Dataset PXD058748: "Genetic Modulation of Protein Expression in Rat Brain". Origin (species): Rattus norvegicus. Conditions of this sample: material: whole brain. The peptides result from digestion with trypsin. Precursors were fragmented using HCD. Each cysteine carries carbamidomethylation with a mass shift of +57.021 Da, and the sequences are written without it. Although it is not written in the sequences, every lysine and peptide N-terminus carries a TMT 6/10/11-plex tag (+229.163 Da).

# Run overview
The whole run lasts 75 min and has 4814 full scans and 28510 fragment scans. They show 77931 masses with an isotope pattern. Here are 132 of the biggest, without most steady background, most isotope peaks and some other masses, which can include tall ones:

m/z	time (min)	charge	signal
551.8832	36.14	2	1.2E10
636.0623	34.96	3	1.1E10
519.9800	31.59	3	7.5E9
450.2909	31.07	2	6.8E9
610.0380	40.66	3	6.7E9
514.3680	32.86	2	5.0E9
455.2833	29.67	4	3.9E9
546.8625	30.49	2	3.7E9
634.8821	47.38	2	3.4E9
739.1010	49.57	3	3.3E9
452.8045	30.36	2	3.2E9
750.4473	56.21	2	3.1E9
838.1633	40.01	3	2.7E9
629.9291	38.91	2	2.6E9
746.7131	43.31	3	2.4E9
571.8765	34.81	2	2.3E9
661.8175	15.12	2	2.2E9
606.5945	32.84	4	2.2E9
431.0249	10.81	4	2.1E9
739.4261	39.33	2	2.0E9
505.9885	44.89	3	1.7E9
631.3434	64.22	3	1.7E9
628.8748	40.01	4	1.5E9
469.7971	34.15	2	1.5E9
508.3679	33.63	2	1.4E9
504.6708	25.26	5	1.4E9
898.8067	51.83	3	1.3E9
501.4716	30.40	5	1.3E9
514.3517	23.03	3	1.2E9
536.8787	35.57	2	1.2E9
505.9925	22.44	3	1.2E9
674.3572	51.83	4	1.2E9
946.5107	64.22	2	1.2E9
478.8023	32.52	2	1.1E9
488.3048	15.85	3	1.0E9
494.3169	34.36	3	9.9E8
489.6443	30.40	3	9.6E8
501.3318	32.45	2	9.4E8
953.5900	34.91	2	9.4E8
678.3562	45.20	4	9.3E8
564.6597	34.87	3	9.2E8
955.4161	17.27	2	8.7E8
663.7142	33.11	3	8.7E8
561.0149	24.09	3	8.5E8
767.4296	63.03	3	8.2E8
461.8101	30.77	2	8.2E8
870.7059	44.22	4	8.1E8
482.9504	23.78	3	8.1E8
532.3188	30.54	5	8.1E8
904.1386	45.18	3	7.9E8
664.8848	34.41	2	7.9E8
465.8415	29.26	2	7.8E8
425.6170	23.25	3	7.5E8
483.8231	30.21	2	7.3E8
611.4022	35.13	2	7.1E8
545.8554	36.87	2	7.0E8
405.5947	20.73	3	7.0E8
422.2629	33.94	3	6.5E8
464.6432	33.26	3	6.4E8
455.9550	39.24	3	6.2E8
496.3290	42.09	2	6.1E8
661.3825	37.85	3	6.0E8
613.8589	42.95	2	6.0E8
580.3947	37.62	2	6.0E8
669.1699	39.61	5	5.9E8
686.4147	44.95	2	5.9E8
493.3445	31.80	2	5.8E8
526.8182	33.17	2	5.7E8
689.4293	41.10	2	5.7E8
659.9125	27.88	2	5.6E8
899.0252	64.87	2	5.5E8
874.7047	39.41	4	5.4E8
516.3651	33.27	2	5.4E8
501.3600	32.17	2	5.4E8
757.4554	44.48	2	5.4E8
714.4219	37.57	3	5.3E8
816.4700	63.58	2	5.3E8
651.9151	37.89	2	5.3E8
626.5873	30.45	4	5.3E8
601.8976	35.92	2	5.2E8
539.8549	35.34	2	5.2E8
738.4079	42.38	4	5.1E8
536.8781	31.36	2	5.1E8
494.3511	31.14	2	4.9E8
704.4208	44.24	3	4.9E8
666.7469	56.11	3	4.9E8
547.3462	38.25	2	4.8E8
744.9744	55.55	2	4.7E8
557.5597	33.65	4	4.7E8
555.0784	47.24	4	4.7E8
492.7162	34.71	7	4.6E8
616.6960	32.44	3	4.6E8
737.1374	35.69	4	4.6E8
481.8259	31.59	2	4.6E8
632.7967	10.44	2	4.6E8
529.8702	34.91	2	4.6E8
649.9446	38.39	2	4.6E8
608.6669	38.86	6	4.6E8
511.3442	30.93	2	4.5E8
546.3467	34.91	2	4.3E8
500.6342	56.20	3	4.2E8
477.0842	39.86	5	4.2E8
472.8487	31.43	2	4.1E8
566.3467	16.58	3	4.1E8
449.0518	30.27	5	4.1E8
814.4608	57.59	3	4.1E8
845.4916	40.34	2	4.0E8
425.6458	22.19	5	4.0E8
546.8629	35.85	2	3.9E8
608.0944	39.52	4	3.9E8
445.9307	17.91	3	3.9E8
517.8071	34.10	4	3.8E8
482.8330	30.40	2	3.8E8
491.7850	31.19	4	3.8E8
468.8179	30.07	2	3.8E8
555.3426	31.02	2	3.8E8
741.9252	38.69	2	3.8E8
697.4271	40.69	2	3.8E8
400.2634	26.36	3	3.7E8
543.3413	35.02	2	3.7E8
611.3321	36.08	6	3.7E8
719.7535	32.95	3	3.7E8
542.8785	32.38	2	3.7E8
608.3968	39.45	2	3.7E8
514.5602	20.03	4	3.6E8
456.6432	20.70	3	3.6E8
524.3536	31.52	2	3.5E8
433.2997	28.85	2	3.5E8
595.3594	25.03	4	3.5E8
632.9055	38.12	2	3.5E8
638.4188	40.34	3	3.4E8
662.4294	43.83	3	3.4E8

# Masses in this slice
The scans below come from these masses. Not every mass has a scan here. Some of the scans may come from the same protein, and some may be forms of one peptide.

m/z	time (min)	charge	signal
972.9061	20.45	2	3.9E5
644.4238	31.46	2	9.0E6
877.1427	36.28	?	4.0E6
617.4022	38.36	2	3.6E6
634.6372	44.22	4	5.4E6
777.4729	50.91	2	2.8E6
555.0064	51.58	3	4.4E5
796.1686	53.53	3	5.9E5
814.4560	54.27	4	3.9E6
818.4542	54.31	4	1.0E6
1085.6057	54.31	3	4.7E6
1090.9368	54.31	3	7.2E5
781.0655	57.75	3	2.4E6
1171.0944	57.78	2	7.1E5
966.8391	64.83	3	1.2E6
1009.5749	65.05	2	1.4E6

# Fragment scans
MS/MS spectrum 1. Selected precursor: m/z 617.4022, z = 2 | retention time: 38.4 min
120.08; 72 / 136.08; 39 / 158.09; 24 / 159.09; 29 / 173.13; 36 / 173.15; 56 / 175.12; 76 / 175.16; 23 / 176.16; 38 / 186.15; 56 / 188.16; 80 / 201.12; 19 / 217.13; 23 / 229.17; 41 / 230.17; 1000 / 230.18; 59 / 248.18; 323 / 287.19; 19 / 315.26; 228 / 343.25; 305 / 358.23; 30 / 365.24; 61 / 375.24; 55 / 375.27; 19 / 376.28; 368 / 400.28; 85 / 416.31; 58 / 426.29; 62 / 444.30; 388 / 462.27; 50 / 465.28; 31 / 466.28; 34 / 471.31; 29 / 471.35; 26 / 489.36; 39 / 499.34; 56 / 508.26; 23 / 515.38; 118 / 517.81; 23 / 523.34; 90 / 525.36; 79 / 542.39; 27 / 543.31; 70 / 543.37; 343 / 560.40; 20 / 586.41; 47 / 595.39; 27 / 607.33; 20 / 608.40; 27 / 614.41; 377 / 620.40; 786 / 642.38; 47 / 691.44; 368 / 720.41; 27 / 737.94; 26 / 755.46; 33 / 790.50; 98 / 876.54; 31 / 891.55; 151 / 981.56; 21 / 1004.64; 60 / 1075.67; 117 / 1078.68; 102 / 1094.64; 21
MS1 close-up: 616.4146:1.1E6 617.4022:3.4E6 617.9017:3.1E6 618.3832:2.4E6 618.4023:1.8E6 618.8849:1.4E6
ID: LTVAPFK (99%)
Protein: Solute carrier family 25 member 3 (Tmpo, A0A8I6AFR4)
Annotated peaks: 120.08 -> imm. F; 173.13 -> internal TV-CO; 201.12 -> internal TV; 230.17 -> cleaved tag; 315.26 -> a1; 343.25 -> b1; 376.28 -> y1; 416.31 -> a2; 426.29 -> b2-H2O; 444.30 -> b2; 515.38 -> a3; 523.34 -> y2; 525.36 -> b3-H2O; 543.37 -> b3; 586.41 -> a4; 608.40 -> p-H2O^2+; 614.41 -> b4; 620.40 -> y3; 691.44 -> y4; 790.50 -> y5; 891.55 -> y6

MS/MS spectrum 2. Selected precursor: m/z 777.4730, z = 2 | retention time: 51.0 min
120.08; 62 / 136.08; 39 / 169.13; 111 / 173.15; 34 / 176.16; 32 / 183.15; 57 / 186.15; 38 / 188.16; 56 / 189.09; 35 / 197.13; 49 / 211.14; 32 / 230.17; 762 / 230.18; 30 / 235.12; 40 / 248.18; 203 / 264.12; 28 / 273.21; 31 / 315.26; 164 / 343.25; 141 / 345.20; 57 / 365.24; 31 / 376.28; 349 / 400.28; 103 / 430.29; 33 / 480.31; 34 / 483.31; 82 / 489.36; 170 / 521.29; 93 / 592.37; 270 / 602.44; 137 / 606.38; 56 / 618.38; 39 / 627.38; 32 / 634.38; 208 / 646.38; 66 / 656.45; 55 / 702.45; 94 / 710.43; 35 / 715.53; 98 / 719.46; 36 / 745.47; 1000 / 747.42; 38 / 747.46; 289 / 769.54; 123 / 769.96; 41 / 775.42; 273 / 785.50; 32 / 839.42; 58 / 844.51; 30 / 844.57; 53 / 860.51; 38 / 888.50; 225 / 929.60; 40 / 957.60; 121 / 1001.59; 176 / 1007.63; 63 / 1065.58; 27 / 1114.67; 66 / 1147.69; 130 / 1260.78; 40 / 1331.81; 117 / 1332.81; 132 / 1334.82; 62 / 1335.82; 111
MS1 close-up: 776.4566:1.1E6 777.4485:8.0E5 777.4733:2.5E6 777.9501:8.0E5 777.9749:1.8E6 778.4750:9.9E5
ID: LGM(ox)YELLLK (99%)
Protein: Inter alpha-trypsin inhibitor, heavy chain 4 (Itih4, F7EYF5)
Annotated peaks: 136.08 -> imm. Y; 230.17 -> cleaved tag; 315.26 -> a1; 343.25 -> b1; 376.28 -> y1; 400.28 -> b2; 483.31 -> b3-CH4SO; 489.36 -> y2; 602.44 -> y3; 646.38 -> b4-CH4SO; 715.53 -> y4; 745.47 -> p-CH4SO^2+; 775.42 -> b5-CH4SO; 839.42 -> b5; 844.57 -> y5; 888.50 -> b6-CH4SO; 1001.59 -> b7-CH4SO; 1007.63 -> y6; 1065.58 -> b7; 1114.67 -> b8-CH4SO; 1147.69 -> y8-CH4SO
Apparently also in the isolation window: FGSLLPIHPVTSG [z=2] - 264.12 -> y3; 521.29 -> b3; 634.38 -> b4; 747.46 -> b5; 844.51 -> b6; 957.60 -> b7

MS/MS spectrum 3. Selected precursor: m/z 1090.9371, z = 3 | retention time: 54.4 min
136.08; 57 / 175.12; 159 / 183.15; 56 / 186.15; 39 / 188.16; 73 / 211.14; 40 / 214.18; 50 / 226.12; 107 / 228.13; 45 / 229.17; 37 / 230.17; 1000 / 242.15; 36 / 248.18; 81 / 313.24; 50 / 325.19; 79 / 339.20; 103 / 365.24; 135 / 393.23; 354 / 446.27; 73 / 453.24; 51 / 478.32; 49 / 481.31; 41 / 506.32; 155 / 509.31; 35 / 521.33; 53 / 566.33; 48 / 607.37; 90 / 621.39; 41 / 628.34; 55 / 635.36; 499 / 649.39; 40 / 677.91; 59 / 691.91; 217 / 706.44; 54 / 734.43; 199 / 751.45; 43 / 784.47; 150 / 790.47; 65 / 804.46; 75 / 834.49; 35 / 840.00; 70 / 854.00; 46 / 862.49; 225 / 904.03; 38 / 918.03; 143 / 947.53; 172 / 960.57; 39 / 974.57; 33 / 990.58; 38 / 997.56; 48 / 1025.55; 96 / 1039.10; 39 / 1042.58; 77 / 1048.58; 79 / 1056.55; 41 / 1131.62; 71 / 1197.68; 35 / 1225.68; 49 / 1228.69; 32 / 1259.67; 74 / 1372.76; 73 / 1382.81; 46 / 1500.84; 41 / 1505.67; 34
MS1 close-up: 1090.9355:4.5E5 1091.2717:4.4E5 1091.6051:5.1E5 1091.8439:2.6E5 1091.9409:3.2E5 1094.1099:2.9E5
ID: YLEVQYKPQVQIQM(ox)TYPLQGLTR (99%)
Protein: Cell adhesion molecule 1 (Cadm1, Q6AYP5)
Annotated peaks: 136.08 -> imm. Y; 175.12 -> y1; 183.15 -> internal PL-CO; 211.14 -> internal PL; 226.12 -> internal PQ; 228.13 -> internal VQ; 230.17 -> cleaved tag; 242.15 -> internal QI; 325.19 -> internal PQV; 339.20 -> internal PLQ; 365.24 -> a1; 393.23 -> b1; 446.27 -> y4; 453.24 -> internal PQVQ; 478.32 -> a2; 506.32 -> b2; 509.31 -> internal PLQGL; 521.33 -> internal YK; 566.33 -> internal PQVQI; 607.37 -> a3; 635.36 -> b3; 649.39 -> internal QYK; 691.91 -> b7^2+; 706.44 -> a4; 734.43 -> b4; 784.47 -> y7; 804.46 -> b9^2+; 834.49 -> a5; 854.00 -> b10^2+; 862.49 -> b5; 918.03 -> b11^2+; 947.53 -> y8; 974.57 -> b12^2+; 997.56 -> a6; 1025.55 -> b6; 1048.58 -> y9; 1131.62 -> y10-CH4SO; 1259.67 -> y11-CH4SO; 1372.76 -> y12-CH4SO; 1382.81 -> b7

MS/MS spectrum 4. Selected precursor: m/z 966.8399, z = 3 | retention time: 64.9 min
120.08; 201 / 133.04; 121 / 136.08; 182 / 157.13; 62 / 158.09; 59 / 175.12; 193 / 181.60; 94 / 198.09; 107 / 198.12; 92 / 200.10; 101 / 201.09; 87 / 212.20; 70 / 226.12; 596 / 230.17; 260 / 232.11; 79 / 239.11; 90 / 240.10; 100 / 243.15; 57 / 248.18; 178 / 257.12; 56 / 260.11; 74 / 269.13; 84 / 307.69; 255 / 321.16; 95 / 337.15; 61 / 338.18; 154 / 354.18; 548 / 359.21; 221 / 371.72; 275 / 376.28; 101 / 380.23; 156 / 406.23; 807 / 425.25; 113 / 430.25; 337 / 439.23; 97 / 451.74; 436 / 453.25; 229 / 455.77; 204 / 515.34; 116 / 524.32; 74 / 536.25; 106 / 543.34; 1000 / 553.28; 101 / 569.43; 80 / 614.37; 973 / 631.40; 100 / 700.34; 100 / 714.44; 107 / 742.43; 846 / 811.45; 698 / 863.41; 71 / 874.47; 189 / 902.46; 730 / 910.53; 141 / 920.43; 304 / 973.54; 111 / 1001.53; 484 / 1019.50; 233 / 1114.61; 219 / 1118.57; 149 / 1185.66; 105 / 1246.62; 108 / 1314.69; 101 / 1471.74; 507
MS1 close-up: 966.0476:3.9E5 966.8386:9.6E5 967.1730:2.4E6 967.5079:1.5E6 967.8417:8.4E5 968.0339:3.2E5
ID: EALAQCVLAEIPQQVVGYFNTYR (99%)
Protein: Copine 3 (Cpne3, D3ZLA3)
Annotated peaks: 120.08 -> imm. F; 133.04 -> imm. C(cam); 136.08 -> imm. Y; 158.09 -> y1-NH3; 175.12 -> y1; 198.12 -> internal PQ-CO; 200.10 -> internal AQ; 201.09 -> internal AE; 226.12 -> internal PQ; 230.17 -> cleaved tag; 232.11 -> internal CV-CO; 257.12 -> internal QQ; 260.11 -> internal CV; 321.16 -> y2-NH3; 338.18 -> y2; 354.18 -> internal PQQ; 359.21 -> b1; 430.25 -> b2; 439.23 -> y3; 453.25 -> internal PQQV; 515.34 -> a3; 536.25 -> y4-NH3; 543.34 -> b3; 553.28 -> y4; 614.37 -> b4; 700.34 -> y5; 714.44 -> a5; 742.43 -> b5; 863.41 -> y6; 874.47 -> a6; 902.46 -> b6; 920.43 -> y7; 973.54 -> a7; 1001.53 -> b7; 1019.50 -> y8; 1114.61 -> b8; 1118.57 -> y9; 1185.66 -> b9; 1246.62 -> y10; 1314.69 -> b10; 1471.74 -> y12

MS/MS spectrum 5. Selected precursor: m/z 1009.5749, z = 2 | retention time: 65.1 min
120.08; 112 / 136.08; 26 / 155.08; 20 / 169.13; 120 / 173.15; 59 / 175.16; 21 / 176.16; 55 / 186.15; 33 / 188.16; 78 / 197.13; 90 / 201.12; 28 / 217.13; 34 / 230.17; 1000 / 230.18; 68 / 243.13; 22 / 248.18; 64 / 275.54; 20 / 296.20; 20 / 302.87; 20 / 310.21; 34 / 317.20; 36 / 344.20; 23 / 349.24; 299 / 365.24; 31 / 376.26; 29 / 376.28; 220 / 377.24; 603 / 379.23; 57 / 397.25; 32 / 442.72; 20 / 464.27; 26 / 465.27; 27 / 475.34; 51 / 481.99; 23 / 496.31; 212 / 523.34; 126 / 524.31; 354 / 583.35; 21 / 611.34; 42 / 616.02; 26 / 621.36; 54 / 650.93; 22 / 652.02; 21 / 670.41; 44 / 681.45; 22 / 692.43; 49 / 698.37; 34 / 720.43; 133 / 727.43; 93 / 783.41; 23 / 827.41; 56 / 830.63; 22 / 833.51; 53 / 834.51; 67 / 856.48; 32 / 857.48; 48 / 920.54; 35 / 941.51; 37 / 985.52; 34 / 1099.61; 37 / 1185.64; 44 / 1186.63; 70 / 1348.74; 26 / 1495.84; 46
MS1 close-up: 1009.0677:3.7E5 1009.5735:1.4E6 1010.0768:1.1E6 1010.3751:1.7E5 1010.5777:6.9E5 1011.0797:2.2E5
ID: FFPVISLEEGFFK (99%)
Protein: G protein-activated inward rectifier potassium channel 1 (Kcnj3, P63251)
Annotated peaks: 120.08 -> imm. F; 169.13 -> internal PV-CO; 197.13 -> internal PV; 201.12 -> internal IS; 230.17 -> cleaved tag; 243.13 -> internal LE; 310.21 -> internal PVI; 344.20 -> internal FPV; 349.24 -> a1; 376.28 -> y1; 377.24 -> b1; 397.25 -> internal PVIS; 496.31 -> a2; 523.34 -> y2; 524.31 -> b2; 621.36 -> b3; 670.41 -> y3; 692.43 -> a4; 720.43 -> b4; 727.43 -> y4; 833.51 -> b5; 856.48 -> y5; 920.54 -> b6; 985.52 -> y6; 1185.64 -> y8; 1348.74 -> b10

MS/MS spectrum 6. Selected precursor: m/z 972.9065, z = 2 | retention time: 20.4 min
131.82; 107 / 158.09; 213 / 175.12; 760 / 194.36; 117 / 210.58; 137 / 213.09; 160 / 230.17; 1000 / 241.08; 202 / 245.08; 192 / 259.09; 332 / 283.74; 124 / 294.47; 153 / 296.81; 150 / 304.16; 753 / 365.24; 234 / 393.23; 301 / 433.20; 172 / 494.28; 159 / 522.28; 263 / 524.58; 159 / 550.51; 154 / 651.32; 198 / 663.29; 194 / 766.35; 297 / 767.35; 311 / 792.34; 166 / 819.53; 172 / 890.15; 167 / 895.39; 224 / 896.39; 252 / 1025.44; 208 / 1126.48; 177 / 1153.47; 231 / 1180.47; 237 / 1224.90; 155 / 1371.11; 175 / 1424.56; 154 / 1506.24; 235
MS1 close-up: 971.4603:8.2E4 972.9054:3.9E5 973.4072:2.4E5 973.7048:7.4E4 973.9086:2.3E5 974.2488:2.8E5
ID: YEEDEEEETEEER (99%)
Protein: Protein KRI1 homolog (Kri1, A0A0G2JXS2)
Annotated peaks: 158.09 -> y1-NH3; 175.12 -> y1; 230.17 -> cleaved tag; 241.08 -> internal EE-H2O; 245.08 -> internal ED; 259.09 -> internal EE; 304.16 -> y2; 365.24 -> a1; 393.23 -> b1; 433.20 -> y3; 494.28 -> a2; 522.28 -> b2; 651.32 -> b3; 663.29 -> y5; 766.35 -> b4; 792.34 -> y6; 895.39 -> b5; 896.39 -> b5 isotope; 1153.47 -> b7

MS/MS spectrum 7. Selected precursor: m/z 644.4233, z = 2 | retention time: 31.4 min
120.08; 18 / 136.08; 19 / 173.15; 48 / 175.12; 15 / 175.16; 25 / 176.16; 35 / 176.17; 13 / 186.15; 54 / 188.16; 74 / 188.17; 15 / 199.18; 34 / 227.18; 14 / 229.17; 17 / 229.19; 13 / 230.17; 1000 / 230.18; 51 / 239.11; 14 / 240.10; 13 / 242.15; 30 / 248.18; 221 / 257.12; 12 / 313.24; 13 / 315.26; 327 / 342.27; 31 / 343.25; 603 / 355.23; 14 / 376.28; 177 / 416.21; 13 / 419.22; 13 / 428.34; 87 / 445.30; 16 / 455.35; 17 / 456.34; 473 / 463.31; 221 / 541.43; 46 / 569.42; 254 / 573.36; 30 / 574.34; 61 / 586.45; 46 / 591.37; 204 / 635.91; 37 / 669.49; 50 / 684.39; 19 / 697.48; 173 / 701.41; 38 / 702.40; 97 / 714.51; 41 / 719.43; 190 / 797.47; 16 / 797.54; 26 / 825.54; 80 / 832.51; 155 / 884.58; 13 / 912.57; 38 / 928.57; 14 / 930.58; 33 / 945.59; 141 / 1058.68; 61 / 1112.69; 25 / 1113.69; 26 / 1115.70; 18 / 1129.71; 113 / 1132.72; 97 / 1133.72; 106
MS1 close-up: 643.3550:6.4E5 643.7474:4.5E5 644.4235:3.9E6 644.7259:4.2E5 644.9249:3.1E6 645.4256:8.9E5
ID: LLLQQSK (99%)
Protein: Rho/Rac guanine nucleotide exchange factor 18 (Arhgef18, A0A8I5ZLL3)
Annotated peaks: 199.18 -> internal LL-CO; 227.18 -> internal LL; 230.17 -> cleaved tag; 242.15 -> internal LQ; 257.12 -> internal QQ; 315.26 -> a1; 343.25 -> b1; 355.23 -> internal LLQ; 376.28 -> y1; 428.34 -> a2; 445.30 -> y2-H2O; 456.34 -> b2; 463.31 -> y2; 541.43 -> a3; 569.42 -> b3; 573.36 -> y3-H2O; 574.34 -> y3-NH3; 591.37 -> y3; 635.91 -> p-NH3^2+; 669.49 -> a4; 697.48 -> b4; 701.41 -> y4-H2O; 702.40 -> y4-NH3; 719.43 -> y4; 797.54 -> a5; 825.54 -> b5; 832.51 -> y5; 884.58 -> a6; 912.57 -> b6; 928.57 -> y6-NH3; 945.59 -> y6

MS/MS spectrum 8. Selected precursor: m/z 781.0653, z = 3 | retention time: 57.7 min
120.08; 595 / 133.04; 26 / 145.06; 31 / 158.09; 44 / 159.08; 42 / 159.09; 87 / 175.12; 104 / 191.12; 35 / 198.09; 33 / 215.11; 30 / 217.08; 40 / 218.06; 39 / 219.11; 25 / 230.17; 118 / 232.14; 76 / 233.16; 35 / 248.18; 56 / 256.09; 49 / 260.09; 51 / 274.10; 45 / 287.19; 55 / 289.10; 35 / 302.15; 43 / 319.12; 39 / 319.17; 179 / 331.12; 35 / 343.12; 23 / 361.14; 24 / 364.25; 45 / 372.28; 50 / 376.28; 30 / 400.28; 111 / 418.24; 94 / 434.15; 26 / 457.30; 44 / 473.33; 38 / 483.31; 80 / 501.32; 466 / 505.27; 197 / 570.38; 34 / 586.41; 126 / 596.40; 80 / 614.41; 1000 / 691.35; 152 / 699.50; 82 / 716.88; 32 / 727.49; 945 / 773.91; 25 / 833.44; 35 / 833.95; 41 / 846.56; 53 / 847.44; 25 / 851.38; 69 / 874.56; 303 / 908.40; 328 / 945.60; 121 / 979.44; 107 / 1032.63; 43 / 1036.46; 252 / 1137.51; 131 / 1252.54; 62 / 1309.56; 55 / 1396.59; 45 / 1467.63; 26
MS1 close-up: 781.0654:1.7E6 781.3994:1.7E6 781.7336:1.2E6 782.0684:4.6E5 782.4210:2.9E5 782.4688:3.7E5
ID: GLTLLFASGDTGAGCWSVSGR (99%)
Protein: Tripeptidyl-peptidase 1 (Tpp1, Q9EQV6)
Annotated peaks: 120.08 -> imm. F; 133.04 -> imm. C(cam); 145.06 -> internal SG; 158.09 -> y1-NH3; 159.08 -> internal AS; 159.09 -> imm. W; 175.12 -> y1; 191.12 -> internal FA-CO; 215.11 -> y2-NH3; 217.08 -> internal DT; 218.06 -> internal GC; 219.11 -> internal FA; 230.17 -> cleaved tag; 232.14 -> y2; 256.09 -> internal GDT-H2O; 260.09 -> internal SGD; 274.10 -> internal GDT; 287.19 -> b1; 289.10 -> internal AGC; 302.15 -> y3-NH3; 319.17 -> y3; 331.12 -> internal ASGD; 361.14 -> internal SGDT; 372.28 -> a2; 400.28 -> b2; 418.24 -> y4; 434.15 -> internal CWS; 473.33 -> a3; 483.31 -> b3-H2O; 501.32 -> b3; 505.27 -> y5; 586.41 -> a4; 596.40 -> b4-H2O; 614.41 -> b4; 691.35 -> y6; 699.50 -> a5; 727.49 -> b5; 846.56 -> a6; 851.38 -> y7; 874.56 -> b6; 908.40 -> y8; 945.60 -> b7; 979.44 -> y9; 1032.63 -> b8; 1036.46 -> y10; 1137.51 -> y11; 1252.54 -> y12; 1309.56 -> y13; 1396.59 -> y14; 1467.63 -> y15

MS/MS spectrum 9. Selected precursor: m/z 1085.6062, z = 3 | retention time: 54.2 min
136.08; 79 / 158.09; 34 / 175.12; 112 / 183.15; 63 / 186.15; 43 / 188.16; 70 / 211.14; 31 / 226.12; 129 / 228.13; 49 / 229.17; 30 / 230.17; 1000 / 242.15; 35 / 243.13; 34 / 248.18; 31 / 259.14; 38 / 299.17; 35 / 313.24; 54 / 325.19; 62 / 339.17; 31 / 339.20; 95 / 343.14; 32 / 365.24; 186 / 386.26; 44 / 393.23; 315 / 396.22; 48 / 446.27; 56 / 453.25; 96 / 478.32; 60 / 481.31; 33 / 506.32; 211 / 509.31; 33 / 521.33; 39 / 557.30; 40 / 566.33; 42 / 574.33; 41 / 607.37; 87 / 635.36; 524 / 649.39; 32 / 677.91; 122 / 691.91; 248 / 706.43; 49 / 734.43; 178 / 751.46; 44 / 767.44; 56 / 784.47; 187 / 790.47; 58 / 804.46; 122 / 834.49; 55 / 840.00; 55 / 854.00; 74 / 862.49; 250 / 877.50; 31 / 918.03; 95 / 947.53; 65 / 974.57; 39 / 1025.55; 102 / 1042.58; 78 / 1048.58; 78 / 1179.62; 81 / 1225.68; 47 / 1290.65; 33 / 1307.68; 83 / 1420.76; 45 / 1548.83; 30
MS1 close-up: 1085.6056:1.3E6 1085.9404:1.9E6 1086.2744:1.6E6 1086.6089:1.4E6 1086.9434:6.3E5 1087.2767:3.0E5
Relative to scan 3, this peptide measures about 15.99 Da lighter. Recurring here: that scan's b10^2+, b11^2+, b12^2+, y1, y4, y7, y8 and y9.
ID: YLEVQYKPQVQIQMTYPLQGLTR (99%)
Protein: Cell adhesion molecule 1 (Cadm1, Q6AYP5)
Annotated peaks: 136.08 -> imm. Y; 158.09 -> y1-NH3; 175.12 -> y1; 183.15 -> internal PL-CO; 211.14 -> internal PL; 226.12 -> internal PQ; 228.13 -> internal VQ; 230.17 -> cleaved tag; 242.15 -> internal QI; 243.13 -> internal LE; 259.14 -> y2-NH3; 299.17 -> internal LQG; 325.19 -> internal PQV; 339.20 -> internal PLQ; 365.24 -> a1; 393.23 -> b1; 396.22 -> internal PLQG; 446.27 -> y4; 453.25 -> internal PQVQ; 478.32 -> a2; 506.32 -> b2; 509.31 -> internal PLQGL; 521.33 -> internal YK; 557.30 -> y5-NH3; 566.33 -> internal PQVQI; 574.33 -> y5; 607.37 -> a3; 635.36 -> b3; 649.39 -> internal QYK; 691.91 -> b7^2+; 706.43 -> a4; 734.43 -> b4; 767.44 -> y7-NH3; 784.47 -> y7; 804.46 -> b9^2+; 834.49 -> a5; 854.00 -> b10^2+; 862.49 -> b5; 918.03 -> b11^2+; 947.53 -> y8; 974.57 -> b12^2+; 1025.55 -> b6; 1048.58 -> y9; 1179.62 -> y10; 1290.65 -> y11-NH3; 1307.68 -> y11; 1420.76 -> y12; 1548.83 -> y13

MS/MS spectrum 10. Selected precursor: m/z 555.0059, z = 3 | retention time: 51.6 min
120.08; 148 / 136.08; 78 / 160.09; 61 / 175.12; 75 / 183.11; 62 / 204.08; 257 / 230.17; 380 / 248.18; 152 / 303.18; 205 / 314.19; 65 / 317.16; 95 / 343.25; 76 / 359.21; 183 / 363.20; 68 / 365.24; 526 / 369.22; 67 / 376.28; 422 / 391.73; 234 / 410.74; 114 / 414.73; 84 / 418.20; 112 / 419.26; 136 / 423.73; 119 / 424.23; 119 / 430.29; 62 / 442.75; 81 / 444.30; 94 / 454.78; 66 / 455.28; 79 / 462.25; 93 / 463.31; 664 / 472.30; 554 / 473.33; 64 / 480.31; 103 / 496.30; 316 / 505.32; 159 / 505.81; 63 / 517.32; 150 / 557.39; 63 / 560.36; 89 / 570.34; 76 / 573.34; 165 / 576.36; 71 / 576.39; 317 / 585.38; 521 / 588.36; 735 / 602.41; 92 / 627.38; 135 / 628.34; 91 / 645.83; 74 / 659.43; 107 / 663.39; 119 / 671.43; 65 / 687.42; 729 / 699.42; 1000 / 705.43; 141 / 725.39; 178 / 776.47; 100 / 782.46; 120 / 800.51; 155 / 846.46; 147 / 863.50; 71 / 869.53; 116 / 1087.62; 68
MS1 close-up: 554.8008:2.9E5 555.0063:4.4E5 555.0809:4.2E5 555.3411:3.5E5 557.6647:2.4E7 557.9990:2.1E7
ID: SLSAVLSAELSK (99%)
Protein: Reticulon-4 (Rtn4, Q9JK11)
Annotated peaks: 230.17 -> cleaved tag; 376.28 -> y1; 430.29 -> b2; 463.31 -> y2; 517.32 -> b3; 560.36 -> a4; 570.34 -> b4-H2O; 576.39 -> y3; 588.36 -> b4; 659.43 -> a5; 687.42 -> b5; 705.43 -> y4; 776.47 -> y5; 800.51 -> b6; 863.50 -> y6; 869.53 -> b7-H2O; 1087.62 -> b9

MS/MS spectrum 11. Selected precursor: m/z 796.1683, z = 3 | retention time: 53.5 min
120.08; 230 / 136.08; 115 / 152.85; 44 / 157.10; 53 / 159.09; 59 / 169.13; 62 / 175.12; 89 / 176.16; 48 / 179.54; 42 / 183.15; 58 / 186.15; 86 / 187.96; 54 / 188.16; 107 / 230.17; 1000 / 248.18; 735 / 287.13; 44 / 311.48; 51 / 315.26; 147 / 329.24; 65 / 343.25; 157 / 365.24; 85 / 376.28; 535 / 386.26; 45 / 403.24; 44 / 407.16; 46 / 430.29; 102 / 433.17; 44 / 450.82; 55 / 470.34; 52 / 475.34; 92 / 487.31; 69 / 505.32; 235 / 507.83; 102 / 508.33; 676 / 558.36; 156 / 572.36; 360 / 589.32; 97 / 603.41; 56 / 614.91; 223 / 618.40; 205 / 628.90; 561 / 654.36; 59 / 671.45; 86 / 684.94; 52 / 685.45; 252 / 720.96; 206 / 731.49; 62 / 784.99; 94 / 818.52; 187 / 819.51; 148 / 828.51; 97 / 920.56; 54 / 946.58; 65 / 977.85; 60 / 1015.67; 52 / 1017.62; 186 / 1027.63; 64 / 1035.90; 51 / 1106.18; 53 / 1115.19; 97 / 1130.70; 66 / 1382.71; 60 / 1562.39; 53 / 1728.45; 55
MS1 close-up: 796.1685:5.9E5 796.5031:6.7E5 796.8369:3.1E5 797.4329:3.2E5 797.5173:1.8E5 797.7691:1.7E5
ID: LSLKDQLIAQSLLEK (99%)
Protein: Rho/Rac guanine nucleotide exchange factor 18 (Arhgef18, A0A8I5ZLL3)
Annotated peaks: 230.17 -> cleaved tag; 287.13 -> internal AQS; 315.26 -> a1; 343.25 -> b1; 376.28 -> y1; 430.29 -> b2; 450.82 -> b4^2+; 487.31 -> y2-H2O; 505.32 -> y2; 508.33 -> b5^2+; 572.36 -> b6^2+; 618.40 -> y3; 628.90 -> b7^2+; 685.45 -> b8^2+; 720.96 -> b9^2+; 731.49 -> y4; 784.99 -> b10^2+; 818.52 -> y5; 819.51 -> b11-H2O^2+; 828.51 -> b11^2+; 946.58 -> y6; 1015.67 -> b5; 1017.62 -> y7; 1130.70 -> y8

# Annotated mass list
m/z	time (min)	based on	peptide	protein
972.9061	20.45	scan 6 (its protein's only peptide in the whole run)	YEEDEEEETEEER	Kri1 (rests on one peptide)
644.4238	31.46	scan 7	LLLQQSK	Arhgef18
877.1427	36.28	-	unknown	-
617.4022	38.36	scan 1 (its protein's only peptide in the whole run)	LTVAPFK	Tmpo (rests on one peptide)
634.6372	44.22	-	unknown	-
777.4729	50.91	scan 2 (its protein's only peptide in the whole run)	LGM(ox)YELLLK	Itih4 (rests on one peptide)
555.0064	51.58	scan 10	SLSAVLSAELSK	Rtn4
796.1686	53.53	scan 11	LSLKDQLIAQSLLEK	Arhgef18
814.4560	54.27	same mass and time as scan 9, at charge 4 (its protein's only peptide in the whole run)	YLEVQYKPQVQIQMTYPLQGLTR	Cadm1 (rests on one peptide)
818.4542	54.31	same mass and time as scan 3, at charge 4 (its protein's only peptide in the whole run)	YLEVQYKPQVQIQM(ox)TYPLQGLTR	Cadm1 (rests on one peptide)
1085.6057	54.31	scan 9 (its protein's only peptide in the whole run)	YLEVQYKPQVQIQMTYPLQGLTR	Cadm1 (rests on one peptide)
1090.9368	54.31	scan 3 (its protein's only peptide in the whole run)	YLEVQYKPQVQIQM(ox)TYPLQGLTR	Cadm1 (rests on one peptide)
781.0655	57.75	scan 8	GLTLLFASGDTGAGCWSVSGR	Tpp1
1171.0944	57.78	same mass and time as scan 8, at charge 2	GLTLLFASGDTGAGCWSVSGR	Tpp1
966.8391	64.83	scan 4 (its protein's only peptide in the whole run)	EALAQCVLAEIPQQVVGYFNTYR	Cpne3 (rests on one peptide)
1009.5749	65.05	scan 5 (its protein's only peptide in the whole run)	FFPVISLEEGFFK	Kcnj3 (rests on one peptide)

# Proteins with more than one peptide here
- Scans 7 and 11: 2 peptides of Rho/Rac guanine nucleotide exchange factor 18 (Arhgef18, A0A8I5ZLL3). These scans cover residues 601-607 and 854-868 of its 1402 residues.